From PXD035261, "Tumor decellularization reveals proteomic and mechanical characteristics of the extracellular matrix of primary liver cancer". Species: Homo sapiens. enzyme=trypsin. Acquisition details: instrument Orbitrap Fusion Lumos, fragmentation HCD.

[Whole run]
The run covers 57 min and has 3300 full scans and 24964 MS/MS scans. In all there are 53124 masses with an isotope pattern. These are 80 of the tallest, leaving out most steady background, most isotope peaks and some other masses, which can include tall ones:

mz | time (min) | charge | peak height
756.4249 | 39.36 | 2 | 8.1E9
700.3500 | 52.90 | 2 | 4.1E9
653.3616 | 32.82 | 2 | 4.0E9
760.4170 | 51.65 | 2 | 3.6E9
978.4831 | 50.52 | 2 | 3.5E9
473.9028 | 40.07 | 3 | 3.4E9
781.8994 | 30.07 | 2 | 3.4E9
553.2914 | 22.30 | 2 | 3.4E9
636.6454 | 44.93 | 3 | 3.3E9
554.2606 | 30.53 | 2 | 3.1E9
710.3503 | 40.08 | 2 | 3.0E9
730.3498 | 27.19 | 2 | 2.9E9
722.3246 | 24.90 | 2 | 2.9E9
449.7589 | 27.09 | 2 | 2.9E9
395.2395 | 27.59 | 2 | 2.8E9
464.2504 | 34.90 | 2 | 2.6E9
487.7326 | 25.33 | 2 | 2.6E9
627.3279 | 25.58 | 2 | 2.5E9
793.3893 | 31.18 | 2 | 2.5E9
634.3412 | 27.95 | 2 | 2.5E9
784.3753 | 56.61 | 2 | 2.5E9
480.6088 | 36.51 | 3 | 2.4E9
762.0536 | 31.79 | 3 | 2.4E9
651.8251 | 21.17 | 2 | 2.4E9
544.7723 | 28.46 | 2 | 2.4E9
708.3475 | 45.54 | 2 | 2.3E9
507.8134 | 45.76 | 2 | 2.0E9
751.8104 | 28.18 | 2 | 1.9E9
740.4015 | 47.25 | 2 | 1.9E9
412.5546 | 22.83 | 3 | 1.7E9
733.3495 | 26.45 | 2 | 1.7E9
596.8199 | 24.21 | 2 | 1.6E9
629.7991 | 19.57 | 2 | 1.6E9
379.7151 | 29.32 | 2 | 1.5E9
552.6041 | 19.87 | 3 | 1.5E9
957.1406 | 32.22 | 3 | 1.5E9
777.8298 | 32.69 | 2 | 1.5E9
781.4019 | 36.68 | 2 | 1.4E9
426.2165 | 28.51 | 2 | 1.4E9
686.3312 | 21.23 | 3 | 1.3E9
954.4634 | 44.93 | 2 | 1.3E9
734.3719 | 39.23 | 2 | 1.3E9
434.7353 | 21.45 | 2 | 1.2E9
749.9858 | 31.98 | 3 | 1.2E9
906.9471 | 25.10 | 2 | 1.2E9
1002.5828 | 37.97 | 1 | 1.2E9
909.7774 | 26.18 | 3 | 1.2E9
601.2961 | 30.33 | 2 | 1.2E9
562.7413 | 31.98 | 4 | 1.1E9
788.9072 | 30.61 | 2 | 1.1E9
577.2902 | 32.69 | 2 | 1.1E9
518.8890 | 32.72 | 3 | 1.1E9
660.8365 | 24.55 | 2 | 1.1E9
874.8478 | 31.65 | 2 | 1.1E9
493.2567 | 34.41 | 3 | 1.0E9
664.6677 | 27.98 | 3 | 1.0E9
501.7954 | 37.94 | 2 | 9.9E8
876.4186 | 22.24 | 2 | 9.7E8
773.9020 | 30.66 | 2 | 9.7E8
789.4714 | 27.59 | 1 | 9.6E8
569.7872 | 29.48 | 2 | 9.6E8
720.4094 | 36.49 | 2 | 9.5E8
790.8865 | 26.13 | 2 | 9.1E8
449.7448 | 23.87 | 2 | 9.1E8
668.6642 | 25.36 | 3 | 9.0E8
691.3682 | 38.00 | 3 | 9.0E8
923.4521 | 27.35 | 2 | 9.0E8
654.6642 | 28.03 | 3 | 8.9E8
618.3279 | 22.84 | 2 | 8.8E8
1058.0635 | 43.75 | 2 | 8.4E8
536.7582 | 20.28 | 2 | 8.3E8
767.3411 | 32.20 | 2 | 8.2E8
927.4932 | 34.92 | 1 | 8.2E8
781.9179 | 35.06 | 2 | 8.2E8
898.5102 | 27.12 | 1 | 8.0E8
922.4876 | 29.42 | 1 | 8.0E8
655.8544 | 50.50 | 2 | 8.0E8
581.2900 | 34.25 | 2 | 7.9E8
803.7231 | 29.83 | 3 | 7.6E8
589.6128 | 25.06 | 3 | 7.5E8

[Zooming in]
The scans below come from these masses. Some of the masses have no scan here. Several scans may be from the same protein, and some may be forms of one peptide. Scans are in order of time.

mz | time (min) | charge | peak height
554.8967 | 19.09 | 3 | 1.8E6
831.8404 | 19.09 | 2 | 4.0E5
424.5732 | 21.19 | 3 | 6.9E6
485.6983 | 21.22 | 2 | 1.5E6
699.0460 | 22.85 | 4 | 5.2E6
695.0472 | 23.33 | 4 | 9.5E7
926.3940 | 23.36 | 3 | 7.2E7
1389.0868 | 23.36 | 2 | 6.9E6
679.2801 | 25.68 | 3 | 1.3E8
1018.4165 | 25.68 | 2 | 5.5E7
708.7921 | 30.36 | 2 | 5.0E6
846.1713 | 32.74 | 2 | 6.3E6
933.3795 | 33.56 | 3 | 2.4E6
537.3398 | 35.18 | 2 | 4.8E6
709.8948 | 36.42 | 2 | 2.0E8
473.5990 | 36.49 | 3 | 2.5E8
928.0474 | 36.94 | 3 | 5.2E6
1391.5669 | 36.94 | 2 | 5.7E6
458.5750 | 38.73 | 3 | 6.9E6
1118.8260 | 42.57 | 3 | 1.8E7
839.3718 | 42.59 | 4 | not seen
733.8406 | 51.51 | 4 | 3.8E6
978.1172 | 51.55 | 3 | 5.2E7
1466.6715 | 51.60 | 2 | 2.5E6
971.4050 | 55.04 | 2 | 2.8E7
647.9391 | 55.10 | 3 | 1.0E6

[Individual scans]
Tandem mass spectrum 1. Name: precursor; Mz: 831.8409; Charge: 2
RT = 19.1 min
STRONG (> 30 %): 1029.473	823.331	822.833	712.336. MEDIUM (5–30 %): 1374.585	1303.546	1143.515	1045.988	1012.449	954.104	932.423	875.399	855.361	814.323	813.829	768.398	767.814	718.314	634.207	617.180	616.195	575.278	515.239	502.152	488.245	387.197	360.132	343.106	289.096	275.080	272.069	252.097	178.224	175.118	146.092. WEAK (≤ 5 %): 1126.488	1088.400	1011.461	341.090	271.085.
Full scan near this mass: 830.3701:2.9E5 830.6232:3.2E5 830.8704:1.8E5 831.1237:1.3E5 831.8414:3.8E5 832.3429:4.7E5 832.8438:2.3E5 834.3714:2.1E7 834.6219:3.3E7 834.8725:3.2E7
Assignment: QC[Carbamidomethyl]AC[Carbamidomethyl]NPGYHSTPDR - 0.99
From: Fibrillin-1 (FBN1, P35555)
Ions assigned: 1029.473 -> y9; 823.331 -> precursor-NH3^2+; 822.833 -> precursor-H2O^2+; 712.336 -> y6; 387.197 -> y3; 575.278 -> y5; 1374.585 -> y12; 1303.546 -> y11; 1143.515 -> y10; 343.106 -> b3-NH3; 272.069 -> b2-NH3; 175.118 -> y1; 360.132 -> b3; 515.239 -> y9^2+; 488.245 -> y4; 289.096 -> b2; 932.423 -> y8; 875.399 -> y7; 1012.449 -> y9-NH3; 616.195 -> b5-H2O; 767.814 -> y13^2+; 275.080 -> internal C[Carbamidomethyl]N; 617.180 -> b5-NH3; 502.152 -> b4-H2O; 634.207 -> b5; 1126.488 -> y10-NH3; 271.085 -> b2-H2O; 1088.400 -> b9; 1011.461 -> y9-H2O

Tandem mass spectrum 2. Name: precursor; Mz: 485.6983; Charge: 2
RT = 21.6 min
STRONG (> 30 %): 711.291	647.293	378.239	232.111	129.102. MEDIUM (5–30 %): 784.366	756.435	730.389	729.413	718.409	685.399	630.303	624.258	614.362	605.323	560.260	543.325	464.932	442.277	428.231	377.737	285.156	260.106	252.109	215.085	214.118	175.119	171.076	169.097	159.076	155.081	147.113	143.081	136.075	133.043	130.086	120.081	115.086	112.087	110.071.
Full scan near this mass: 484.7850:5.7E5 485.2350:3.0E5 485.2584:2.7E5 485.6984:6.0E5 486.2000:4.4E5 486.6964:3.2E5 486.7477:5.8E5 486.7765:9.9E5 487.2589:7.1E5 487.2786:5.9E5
Assignment: C[Carbamidomethyl]VSGM[Oxidation]GMGR - 0.30; else C[Carbamidomethyl]VSGMGM[Oxidation]GR - 0.20
From: Fibrillin-1 (FBN1, P35555), if the peptide is right
Ions assigned (top candidate): 232.111 -> a2; 647.293 -> y7-CH4SO; 711.291 -> y7; 175.119 -> y1; 260.106 -> b2; 133.043 -> a1; 560.260 -> y6-CH4SO; 624.258 -> y6; 112.087 -> imm R-NH3

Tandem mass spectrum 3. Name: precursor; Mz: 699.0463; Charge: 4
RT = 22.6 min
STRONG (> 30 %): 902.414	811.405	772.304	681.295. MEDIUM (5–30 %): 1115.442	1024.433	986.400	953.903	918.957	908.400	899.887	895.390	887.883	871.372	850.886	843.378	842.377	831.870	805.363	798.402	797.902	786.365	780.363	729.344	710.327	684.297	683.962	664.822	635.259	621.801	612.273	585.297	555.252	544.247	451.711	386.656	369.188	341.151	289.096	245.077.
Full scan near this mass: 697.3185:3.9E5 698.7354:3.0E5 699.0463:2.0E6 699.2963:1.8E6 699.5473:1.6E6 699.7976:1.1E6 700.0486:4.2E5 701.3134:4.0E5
Assignment: unidentified

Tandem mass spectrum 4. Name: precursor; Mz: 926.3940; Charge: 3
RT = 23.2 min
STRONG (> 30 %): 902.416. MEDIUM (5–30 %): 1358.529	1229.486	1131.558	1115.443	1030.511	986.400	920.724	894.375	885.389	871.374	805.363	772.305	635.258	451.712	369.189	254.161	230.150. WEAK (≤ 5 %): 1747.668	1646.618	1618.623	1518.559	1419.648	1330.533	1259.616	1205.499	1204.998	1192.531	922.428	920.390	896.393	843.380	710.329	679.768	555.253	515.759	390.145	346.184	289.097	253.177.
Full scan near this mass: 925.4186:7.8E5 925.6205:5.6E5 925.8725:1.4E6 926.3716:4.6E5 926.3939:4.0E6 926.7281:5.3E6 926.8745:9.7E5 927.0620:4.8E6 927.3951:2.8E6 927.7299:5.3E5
Assignment: RPDGEGC[Carbamidomethyl]VDENEC[Carbamidomethyl]QTKPGIC[Carbamidomethyl]ENGR - 0.99
From: Fibrillin-1 (FBN1, P35555)
Ions assigned: 902.416 -> y8; 986.400 -> b9; 369.189 -> b3; 1358.529 -> b12; 1030.511 -> y9; 920.724 -> precursor-NH3^3+; 1131.558 -> y10; 1115.443 -> b10; 871.374 -> b8; 635.258 -> y5; 805.363 -> y7; 1229.486 -> b11; 254.161 -> b2; 230.150 -> internal TK; 451.712 -> y8^2+; 772.305 -> b7; 885.389 -> y8-NH3; 1205.499 -> y21^2+ isotope; 346.184 -> y3; 1518.559 -> b13; 843.380 -> a8; 896.393 -> y15^2+; 1646.618 -> b14; 555.253 -> b5; 679.768 -> b12^2+; 515.759 -> y9^2+; 920.390 -> precursor-H2O^3+; 1747.668 -> b15; 1330.533 -> a12; 1259.616 -> y11; 289.097 -> internal C[Carbamidomethyl]Q; 1419.648 -> y12; 1204.998 -> y21^2+; 710.329 -> y12^2+; 1618.623 -> a14; 390.145 -> internal C[Carbamidomethyl]QT

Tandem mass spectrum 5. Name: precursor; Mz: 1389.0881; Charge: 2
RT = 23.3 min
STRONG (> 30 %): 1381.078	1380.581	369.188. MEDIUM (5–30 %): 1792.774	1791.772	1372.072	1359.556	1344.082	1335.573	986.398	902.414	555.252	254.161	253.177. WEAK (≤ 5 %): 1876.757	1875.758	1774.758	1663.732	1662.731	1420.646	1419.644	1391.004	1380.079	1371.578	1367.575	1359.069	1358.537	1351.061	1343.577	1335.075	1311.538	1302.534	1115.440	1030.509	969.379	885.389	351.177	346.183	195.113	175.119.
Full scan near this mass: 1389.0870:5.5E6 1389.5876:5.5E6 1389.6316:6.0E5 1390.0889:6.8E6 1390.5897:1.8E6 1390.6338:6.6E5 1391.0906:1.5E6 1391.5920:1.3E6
Same neutral mass as scan 4, in a different charge state and at about the same time. Recurring here: that scan's b5, b9, b10, b12, y3, y8, y9 and y12.
Assignment: RPDGEGC[Carbamidomethyl]VDENEC[Carbamidomethyl]QTKPGIC[Carbamidomethyl]ENGR - 0.90
From: Fibrillin-1 (FBN1, P35555)
Ions assigned: 1381.078 -> precursor-NH3^2+ isotope; 1380.581 -> precursor-NH3^2+; 369.188 -> b3; 254.161 -> b2; 986.398 -> b9; 1792.774 -> y15 isotope; 1791.772 -> y15; 902.414 -> y8; 555.252 -> b5; 346.183 -> y3; 1876.757 -> b16 isotope; 1663.732 -> y14 isotope; 1115.440 -> b10; 1358.537 -> b12; 1420.646 -> y12 isotope; 1419.644 -> y12; 1875.758 -> b16; 1662.731 -> y14; 969.379 -> b9-NH3; 1030.509 -> y9; 1774.758 -> y15-NH3; 175.119 -> y1; 351.177 -> b3-H2O; 885.389 -> y8-NH3; 1380.079 -> precursor-H2O^2+; 1302.534 -> y23-NH3^2+

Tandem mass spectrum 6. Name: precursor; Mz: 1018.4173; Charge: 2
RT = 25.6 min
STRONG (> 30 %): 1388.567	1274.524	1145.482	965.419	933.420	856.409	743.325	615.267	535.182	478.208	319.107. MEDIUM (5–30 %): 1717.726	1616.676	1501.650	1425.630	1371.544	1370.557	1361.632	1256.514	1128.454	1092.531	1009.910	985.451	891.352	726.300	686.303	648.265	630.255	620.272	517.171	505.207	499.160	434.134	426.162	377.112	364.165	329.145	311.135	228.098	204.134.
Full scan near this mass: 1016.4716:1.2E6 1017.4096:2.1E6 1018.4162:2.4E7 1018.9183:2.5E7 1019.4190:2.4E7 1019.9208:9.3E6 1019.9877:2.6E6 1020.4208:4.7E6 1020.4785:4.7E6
Assignment: TGC[Carbamidomethyl]TDINEC[Carbamidomethyl]EIGAHNC[Carbamidomethyl]GK - 0.99
From: Fibrillin-1 (FBN1, P35555)
Ions assigned: 743.325 -> y7; 1388.567 -> y12; 615.267 -> y5; 535.182 -> b5; 1145.482 -> y10; 478.208 -> y4; 856.409 -> y8; 1274.524 -> y11; 319.107 -> b3; 517.171 -> b5-H2O; 1371.544 -> y12-NH3; 364.165 -> y3; 1501.650 -> y13; 985.451 -> y9; 377.112 -> internal C[Carbamidomethyl]TD; 1616.676 -> y14; 686.303 -> y6; 648.265 -> b6; 1009.910 -> precursor-NH3^2+; 1256.514 -> y11-H2O; 1717.726 -> y15; 434.134 -> internal GC[Carbamidomethyl]TD; 726.300 -> y7-NH3; 1128.454 -> y10-NH3; 630.255 -> b6-H2O; 891.352 -> b8; 620.272 -> a6; 204.134 -> y2; 1370.557 -> y12-H2O

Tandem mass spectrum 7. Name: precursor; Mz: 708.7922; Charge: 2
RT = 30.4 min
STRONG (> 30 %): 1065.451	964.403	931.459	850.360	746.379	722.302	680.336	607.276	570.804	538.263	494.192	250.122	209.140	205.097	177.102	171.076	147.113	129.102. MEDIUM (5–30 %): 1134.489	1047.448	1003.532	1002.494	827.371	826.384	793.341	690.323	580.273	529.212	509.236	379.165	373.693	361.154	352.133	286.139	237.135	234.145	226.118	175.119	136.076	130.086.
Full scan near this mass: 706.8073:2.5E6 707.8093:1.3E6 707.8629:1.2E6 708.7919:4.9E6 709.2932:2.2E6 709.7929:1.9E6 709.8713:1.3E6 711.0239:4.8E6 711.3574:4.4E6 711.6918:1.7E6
Assignment: GFM[Oxidation]TNGADIDECK - 0.99
From: Fibrillin-1 (FBN1, P35555)
Ions assigned: 850.360 -> y8; 1065.451 -> y10; 964.403 -> y9; 177.102 -> a2; 129.102 -> y1-H2O; 250.122 -> y2; 147.113 -> y1; 722.302 -> y6; 494.192 -> y4; 607.276 -> y5; 205.097 -> b2; 361.154 -> y3-H2O; 379.165 -> y3; 1047.448 -> y10-H2O; 130.086 -> y1-NH3; 352.133 -> b3; 793.341 -> y7

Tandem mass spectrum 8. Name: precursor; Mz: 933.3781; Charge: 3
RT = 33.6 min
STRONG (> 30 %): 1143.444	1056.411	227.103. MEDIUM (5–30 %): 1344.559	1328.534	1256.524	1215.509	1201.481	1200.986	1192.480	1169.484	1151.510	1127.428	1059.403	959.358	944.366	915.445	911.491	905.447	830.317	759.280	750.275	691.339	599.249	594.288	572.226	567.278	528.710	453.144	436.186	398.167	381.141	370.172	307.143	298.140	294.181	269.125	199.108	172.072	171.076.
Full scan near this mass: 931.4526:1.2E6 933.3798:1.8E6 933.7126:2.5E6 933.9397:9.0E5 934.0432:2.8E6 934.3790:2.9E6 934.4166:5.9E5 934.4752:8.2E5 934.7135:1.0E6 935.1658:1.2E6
Assignment: GNPEPPVSGEM[Oxidation]DDNSLSPEAC[Carbamidomethyl]YEC[Carbamidomethyl]K - 0.99
From: Fibrillin-1 (FBN1, P35555)
Ions assigned: 1056.411 -> y8; 1143.444 -> y9; 227.103 -> internal PE; 830.317 -> y6; 528.710 -> y8^2+; 381.141 -> b4-NH3; 294.181 -> internal PPV; 759.280 -> y5; 199.108 -> internal PE-CO; 307.143 -> y2; 1201.481 -> y21^2+ isotope; 691.339 -> b7; 599.249 -> y4; 1256.524 -> y10; 959.358 -> y7; 398.167 -> b4; 1200.986 -> y21^2+; 269.125 -> b3; 436.186 -> y3; 1192.480 -> y21-NH3^2+; 750.275 -> internal PEAC[Carbamidomethyl]YE; 172.072 -> b2; 370.172 -> a4; 298.140 -> internal PEA; 567.278 -> internal PPVSGE; 453.144 -> internal C[Carbamidomethyl]YE; 572.226 -> y9^2+

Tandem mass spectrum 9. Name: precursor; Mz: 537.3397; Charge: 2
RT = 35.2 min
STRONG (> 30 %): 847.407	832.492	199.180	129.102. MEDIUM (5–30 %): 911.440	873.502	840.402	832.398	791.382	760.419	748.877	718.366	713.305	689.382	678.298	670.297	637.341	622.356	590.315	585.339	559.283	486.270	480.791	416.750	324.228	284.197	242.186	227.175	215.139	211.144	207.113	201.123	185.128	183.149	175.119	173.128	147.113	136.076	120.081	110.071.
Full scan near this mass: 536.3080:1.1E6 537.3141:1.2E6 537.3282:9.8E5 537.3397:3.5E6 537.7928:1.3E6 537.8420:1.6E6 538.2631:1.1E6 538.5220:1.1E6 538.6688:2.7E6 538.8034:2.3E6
Assignment: IKPLFGAVTK - 0.75
From: Fibrillin-1 (FBN1, P35555), if the peptide is right
Ions assigned: 129.102 -> y1-H2O; 832.492 -> y8; 416.750 -> y8^2+; 622.356 -> y6; 120.081 -> imm F; 242.186 -> b2; 147.113 -> y1; 585.339 -> internal PLFGAV; 486.270 -> internal PLFGA

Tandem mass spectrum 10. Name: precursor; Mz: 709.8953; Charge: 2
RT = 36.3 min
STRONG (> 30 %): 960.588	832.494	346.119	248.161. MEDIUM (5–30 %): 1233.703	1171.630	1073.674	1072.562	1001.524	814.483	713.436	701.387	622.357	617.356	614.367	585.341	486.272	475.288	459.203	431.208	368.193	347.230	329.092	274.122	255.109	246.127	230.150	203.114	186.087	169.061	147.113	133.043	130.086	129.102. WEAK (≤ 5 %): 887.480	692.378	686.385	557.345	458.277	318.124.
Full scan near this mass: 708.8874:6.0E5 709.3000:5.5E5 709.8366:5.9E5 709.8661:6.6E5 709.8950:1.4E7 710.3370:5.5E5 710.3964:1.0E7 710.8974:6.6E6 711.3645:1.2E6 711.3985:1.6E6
Assignment: GQC[Carbamidomethyl]IKPLFGAVTK - 0.99
From: Fibrillin-1 (FBN1, P35555)
Ions assigned: 832.494 -> y8; 346.119 -> b3; 960.588 -> y9; 248.161 -> y2; 129.102 -> y1-H2O; 186.087 -> b2; 1072.562 -> b10; 617.356 -> y11^2+; 1233.703 -> y11; 1073.674 -> y10; 147.113 -> y1; 486.272 -> internal PLFGA; 246.127 -> internal C[Carbamidomethyl]I-CO; 585.341 -> internal PLFGAV; 133.043 -> imm C(cam); 622.357 -> y6; 1171.630 -> b11; 169.061 -> b2-NH3; 475.288 -> y5; 459.203 -> b4; 347.230 -> y3; 274.122 -> internal C[Carbamidomethyl]I; 230.150 -> y2-H2O; 814.483 -> y8-H2O; 329.092 -> b3-NH3; 130.086 -> y1-NH3; 701.387 -> precursor-NH3^2+; 1001.524 -> b9; 431.208 -> a4; 318.124 -> a3

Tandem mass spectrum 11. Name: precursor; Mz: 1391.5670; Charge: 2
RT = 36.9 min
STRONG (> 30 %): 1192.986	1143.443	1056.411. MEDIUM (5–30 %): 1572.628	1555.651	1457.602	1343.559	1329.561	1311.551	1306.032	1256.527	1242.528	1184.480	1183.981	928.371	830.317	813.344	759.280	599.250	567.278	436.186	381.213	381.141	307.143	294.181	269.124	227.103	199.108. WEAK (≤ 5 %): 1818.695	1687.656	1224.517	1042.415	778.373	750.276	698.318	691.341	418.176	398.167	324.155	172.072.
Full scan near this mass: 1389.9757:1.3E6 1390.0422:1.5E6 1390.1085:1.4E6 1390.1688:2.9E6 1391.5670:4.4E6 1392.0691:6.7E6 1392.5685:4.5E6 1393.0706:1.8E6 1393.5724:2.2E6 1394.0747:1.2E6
Against scan 8, this peptide measures about 15.99 Da lighter. Shared peaks include scan 8's y2, y3, y4, y5, y6, y8, y9 and y10. Moved by the same mass, divided by the ion's charge: that scan's y21^2+ to 1192.986.
Assignment: GNPEPPVSGEMDDNSLSPEAC[Carbamidomethyl]YEC[Carbamidomethyl]K - 0.99
From: Fibrillin-1 (FBN1, P35555)
Ions assigned: 1192.986 -> y21^2+; 1056.411 -> y8; 1143.443 -> y9; 227.103 -> internal PE; 830.317 -> y6; 759.280 -> y5; 307.143 -> y2; 1184.480 -> y21-NH3^2+; 294.181 -> internal PPV; 1457.602 -> y12; 599.250 -> y4; 381.141 -> b4-NH3; 199.108 -> internal PE-CO; 269.124 -> b3; 1572.628 -> y13; 1343.559 -> y11; 1183.981 -> y21-H2O^2+; 567.278 -> internal PPVSGE; 381.213 -> internal PPVS; 1256.527 -> y10; 1306.032 -> y23^2+; 436.186 -> y3; 1818.695 -> y15; 398.167 -> b4; 1687.656 -> y14; 418.176 -> y3-H2O; 324.155 -> internal PEP; 172.072 -> b2; 778.373 -> b8; 691.341 -> b7; 750.276 -> internal PEAC[Carbamidomethyl]YE

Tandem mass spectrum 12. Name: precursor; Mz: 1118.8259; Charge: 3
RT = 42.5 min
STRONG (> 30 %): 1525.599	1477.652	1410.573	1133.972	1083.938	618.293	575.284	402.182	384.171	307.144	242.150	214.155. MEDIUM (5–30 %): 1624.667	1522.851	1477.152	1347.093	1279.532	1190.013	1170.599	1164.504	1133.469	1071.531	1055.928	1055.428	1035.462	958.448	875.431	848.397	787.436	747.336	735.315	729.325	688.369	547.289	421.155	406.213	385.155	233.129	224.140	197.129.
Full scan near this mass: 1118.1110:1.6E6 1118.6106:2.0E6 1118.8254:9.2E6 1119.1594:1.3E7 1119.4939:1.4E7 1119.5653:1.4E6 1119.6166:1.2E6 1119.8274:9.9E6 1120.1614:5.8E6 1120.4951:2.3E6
Assignment: QIC[Carbamidomethyl]PYGSGIIVGPDDSAVDMDEC[Carbamidomethyl]KEPDVC[Carbamidomethyl]K - 0.99
From: Fibrillin-1 (FBN1, P35555)
Ions assigned: 618.293 -> y5; 1083.938 -> y19^2+; 214.155 -> a2; 1477.652 -> y27^2+ isotope; 402.182 -> b3; 307.144 -> y2; 1133.972 -> y20^2+ isotope; 1525.599 -> y12; 575.284 -> internal PYGSGI; 242.150 -> b2; 384.171 -> b3-H2O; 1410.573 -> y11; 406.213 -> y3; 1133.469 -> y20^2+; 385.155 -> b3-NH3; 1477.152 -> y27^2+; 1190.013 -> y21^2+; 1164.504 -> y9; 1055.928 -> y18^2+ isotope; 1279.532 -> y10; 747.336 -> y6; 421.155 -> internal C[Carbamidomethyl]PY; 1170.599 -> b11-H2O; 1071.531 -> b10-H2O; 958.448 -> b9-H2O; 1035.462 -> y8; 1624.667 -> y13; 875.431 -> y7; 1055.428 -> y18^2+; 729.325 -> y6-H2O; 1347.093 -> y25^2+; 224.140 -> b2-H2O

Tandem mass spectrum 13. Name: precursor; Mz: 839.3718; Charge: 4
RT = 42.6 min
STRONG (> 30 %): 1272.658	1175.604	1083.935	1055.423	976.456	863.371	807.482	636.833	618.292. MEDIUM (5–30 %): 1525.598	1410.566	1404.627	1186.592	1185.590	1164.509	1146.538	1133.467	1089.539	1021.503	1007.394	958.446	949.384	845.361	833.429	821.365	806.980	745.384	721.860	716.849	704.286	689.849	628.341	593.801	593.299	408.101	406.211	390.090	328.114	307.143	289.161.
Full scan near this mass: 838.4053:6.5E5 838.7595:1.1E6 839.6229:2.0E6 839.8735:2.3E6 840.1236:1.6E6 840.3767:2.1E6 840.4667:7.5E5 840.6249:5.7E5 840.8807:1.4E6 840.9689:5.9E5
The same neutral mass as scan 12, in a different charge state and at about the same time. The peaks in common include scan 12's y3, y5, y9, y11, y12, y18^2+, y19^2+ and y20^2+.
Assignment: QIC[Carbamidomethyl]PYGSGIIVGPDDSAVDMDEC[Carbamidomethyl]KEPDVC[Carbamidomethyl]K - 0.90
From: Fibrillin-1 (FBN1, P35555)
Ions assigned: 863.371 -> b8; 976.456 -> b9; 1083.935 -> y19^2+; 618.292 -> y5; 1055.423 -> y18^2+; 1525.598 -> y12; 1089.539 -> b10; 307.143 -> y2; 845.361 -> b8-H2O; 958.446 -> b9-H2O; 949.384 -> y16^2+; 1133.467 -> y20^2+; 406.211 -> y3; 1410.566 -> y11; 1164.509 -> y9; 328.114 -> internal PDD

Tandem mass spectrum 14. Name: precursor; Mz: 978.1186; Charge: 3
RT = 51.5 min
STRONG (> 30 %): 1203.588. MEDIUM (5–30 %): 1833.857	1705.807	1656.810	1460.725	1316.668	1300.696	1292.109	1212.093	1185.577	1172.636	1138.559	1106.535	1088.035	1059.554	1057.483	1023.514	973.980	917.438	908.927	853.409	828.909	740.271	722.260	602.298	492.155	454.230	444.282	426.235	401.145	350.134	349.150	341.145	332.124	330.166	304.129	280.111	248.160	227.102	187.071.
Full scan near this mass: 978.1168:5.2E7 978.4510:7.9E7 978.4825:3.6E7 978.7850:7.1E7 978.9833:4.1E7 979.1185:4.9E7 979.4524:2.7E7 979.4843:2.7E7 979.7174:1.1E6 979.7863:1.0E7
Assignment: EGYC[Carbamidomethyl]FTEVLQNMC[Carbamidomethyl]QIGSSNRNPVTK - 0.99
From: Fibrillin-1 (FBN1, P35555)
Ions assigned: 1203.588 -> y21-NH3^2+; 973.980 -> y17^2+; 1138.559 -> y20^2+; 1059.554 -> y10; 1023.514 -> y18^2+; 1212.093 -> y21^2+; 917.438 -> y16^2+; 1088.035 -> y19^2+; 853.409 -> y15^2+; 1172.636 -> y11; 444.282 -> y4; 908.927 -> y16-NH3^2+; 1460.725 -> y13; 1292.109 -> y22^2+; 492.155 -> b4-H2O; 248.160 -> y2; 1705.807 -> y15; 187.071 -> b2; 350.134 -> b3; 740.271 -> b6-H2O; 1300.696 -> y12; 332.124 -> b3-H2O; 1833.857 -> y16; 330.166 -> internal TEV

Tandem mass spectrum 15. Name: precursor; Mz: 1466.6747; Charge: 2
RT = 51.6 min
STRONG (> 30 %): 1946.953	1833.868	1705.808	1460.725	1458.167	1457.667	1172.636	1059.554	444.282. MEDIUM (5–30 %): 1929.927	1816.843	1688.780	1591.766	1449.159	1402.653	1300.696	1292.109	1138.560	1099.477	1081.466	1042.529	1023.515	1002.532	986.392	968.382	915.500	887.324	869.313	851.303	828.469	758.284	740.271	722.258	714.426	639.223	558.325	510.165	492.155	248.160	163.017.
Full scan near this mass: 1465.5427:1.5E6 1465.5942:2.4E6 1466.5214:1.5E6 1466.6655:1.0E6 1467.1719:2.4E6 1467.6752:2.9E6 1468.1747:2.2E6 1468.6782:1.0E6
Same neutral mass as scan 14, at another charge and at about the same time. Recurring here: that scan's y11, y12, y13, y15, y16, y18^2+, y20^2+ and y22^2+.
Assignment: EGYC[Carbamidomethyl]FTEVLQNMC[Carbamidomethyl]QIGSSNRNPVTK - 0.99
From: Fibrillin-1 (FBN1, P35555)
Ions assigned: 1458.167 -> precursor-NH3^2+; 1059.554 -> y10; 1705.808 -> y15; 1833.868 -> y16; 1946.953 -> y17; 1457.667 -> precursor-H2O^2+; 1460.725 -> y13; 444.282 -> y4; 1172.636 -> y11; 986.392 -> b8; 968.382 -> b8-H2O; 1591.766 -> y14; 869.313 -> b7-H2O; 1300.696 -> y12; 887.324 -> b7; 740.271 -> b6-H2O; 1002.532 -> y9; 1099.477 -> b9; 915.500 -> y8; 1816.843 -> y16-NH3; 1042.529 -> y10-NH3; 1688.780 -> y15-NH3; 248.160 -> y2; 828.469 -> y7; 1929.927 -> y17-NH3; 758.284 -> b6; 492.155 -> b4-H2O; 1138.560 -> y20^2+; 1292.109 -> y22^2+; 714.426 -> y6; 1081.466 -> b9-H2O; 558.325 -> y5; 510.165 -> b4; 639.223 -> b5-H2O; 1023.515 -> y18^2+

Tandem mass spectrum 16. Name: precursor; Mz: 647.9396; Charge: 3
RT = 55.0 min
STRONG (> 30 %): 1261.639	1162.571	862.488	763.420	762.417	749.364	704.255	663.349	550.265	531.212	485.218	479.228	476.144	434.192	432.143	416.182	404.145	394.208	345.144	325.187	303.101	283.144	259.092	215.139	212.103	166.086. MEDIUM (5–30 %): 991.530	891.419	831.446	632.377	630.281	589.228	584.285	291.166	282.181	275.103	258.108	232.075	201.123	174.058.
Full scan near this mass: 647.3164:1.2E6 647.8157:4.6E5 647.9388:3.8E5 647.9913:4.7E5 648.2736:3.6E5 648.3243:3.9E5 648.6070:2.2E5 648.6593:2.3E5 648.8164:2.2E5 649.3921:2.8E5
Assignment: AC[Carbamidomethyl]EDIDEC[Carbamidomethyl]SLPNIC[Carbamidomethyl]VF - 0.90
From: Fibrillin-1 (FBN1, P35555)
Ions assigned: 166.086 -> y1; 704.255 -> b6; 476.144 -> b4; 749.364 -> y6; 589.228 -> b5; 232.075 -> b2

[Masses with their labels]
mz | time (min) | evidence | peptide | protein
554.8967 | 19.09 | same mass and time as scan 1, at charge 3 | QC[Carbamidomethyl]AC[Carbamidomethyl]NPGYHSTPDR | FBN1
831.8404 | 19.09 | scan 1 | QC[Carbamidomethyl]AC[Carbamidomethyl]NPGYHSTPDR | FBN1
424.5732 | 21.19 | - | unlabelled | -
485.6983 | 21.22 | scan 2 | C[Carbamidomethyl]VSGM[Oxidation]GMGR (only a guess) | FBN1, if the peptide is right
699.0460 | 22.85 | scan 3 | unlabelled | -
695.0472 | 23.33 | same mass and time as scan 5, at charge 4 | RPDGEGC[Carbamidomethyl]VDENEC[Carbamidomethyl]QTKPGIC[Carbamidomethyl]ENGR | FBN1
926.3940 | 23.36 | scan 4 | RPDGEGC[Carbamidomethyl]VDENEC[Carbamidomethyl]QTKPGIC[Carbamidomethyl]ENGR | FBN1
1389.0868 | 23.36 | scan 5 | RPDGEGC[Carbamidomethyl]VDENEC[Carbamidomethyl]QTKPGIC[Carbamidomethyl]ENGR | FBN1
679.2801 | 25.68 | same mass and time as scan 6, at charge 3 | TGC[Carbamidomethyl]TDINEC[Carbamidomethyl]EIGAHNC[Carbamidomethyl]GK | FBN1
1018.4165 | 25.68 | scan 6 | TGC[Carbamidomethyl]TDINEC[Carbamidomethyl]EIGAHNC[Carbamidomethyl]GK | FBN1
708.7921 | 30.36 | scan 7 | GFM[Oxidation]TNGADIDECK | FBN1
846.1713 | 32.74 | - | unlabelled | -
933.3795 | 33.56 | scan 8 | GNPEPPVSGEM[Oxidation]DDNSLSPEAC[Carbamidomethyl]YEC[Carbamidomethyl]K | FBN1
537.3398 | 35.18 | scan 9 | IKPLFGAVTK (uncertain) | FBN1, if the peptide is right
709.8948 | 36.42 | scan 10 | GQC[Carbamidomethyl]IKPLFGAVTK | FBN1
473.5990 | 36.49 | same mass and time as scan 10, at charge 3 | GQC[Carbamidomethyl]IKPLFGAVTK | FBN1
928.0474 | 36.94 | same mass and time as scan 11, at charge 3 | GNPEPPVSGEMDDNSLSPEAC[Carbamidomethyl]YEC[Carbamidomethyl]K | FBN1
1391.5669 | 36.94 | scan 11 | GNPEPPVSGEMDDNSLSPEAC[Carbamidomethyl]YEC[Carbamidomethyl]K | FBN1
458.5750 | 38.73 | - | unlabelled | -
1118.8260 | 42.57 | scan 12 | QIC[Carbamidomethyl]PYGSGIIVGPDDSAVDMDEC[Carbamidomethyl]KEPDVC[Carbamidomethyl]K | FBN1
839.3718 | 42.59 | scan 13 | QIC[Carbamidomethyl]PYGSGIIVGPDDSAVDMDEC[Carbamidomethyl]KEPDVC[Carbamidomethyl]K | FBN1
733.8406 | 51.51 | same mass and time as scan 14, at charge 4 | EGYC[Carbamidomethyl]FTEVLQNMC[Carbamidomethyl]QIGSSNRNPVTK | FBN1
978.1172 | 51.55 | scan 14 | EGYC[Carbamidomethyl]FTEVLQNMC[Carbamidomethyl]QIGSSNRNPVTK | FBN1
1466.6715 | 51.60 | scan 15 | EGYC[Carbamidomethyl]FTEVLQNMC[Carbamidomethyl]QIGSSNRNPVTK | FBN1
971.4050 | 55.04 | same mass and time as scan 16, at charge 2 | AC[Carbamidomethyl]EDIDEC[Carbamidomethyl]SLPNIC[Carbamidomethyl]VF | FBN1
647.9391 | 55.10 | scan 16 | AC[Carbamidomethyl]EDIDEC[Carbamidomethyl]SLPNIC[Carbamidomethyl]VF | FBN1

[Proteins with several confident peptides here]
- Scans 1, 4, 5, 6, 7, 8, 10, 11, 12, 13, 14, 15 and 16: 9 peptides of Fibrillin-1 (FBN1, P35555). These scans cover residues 668-680, 1179-1192, 1318-1335, 1443-1458, 2109-2138, 2283-2306, 2336-2360, 2395-2407 and 2695-2719 of its 2871 residues. Scans 2 and 9 may belong here too.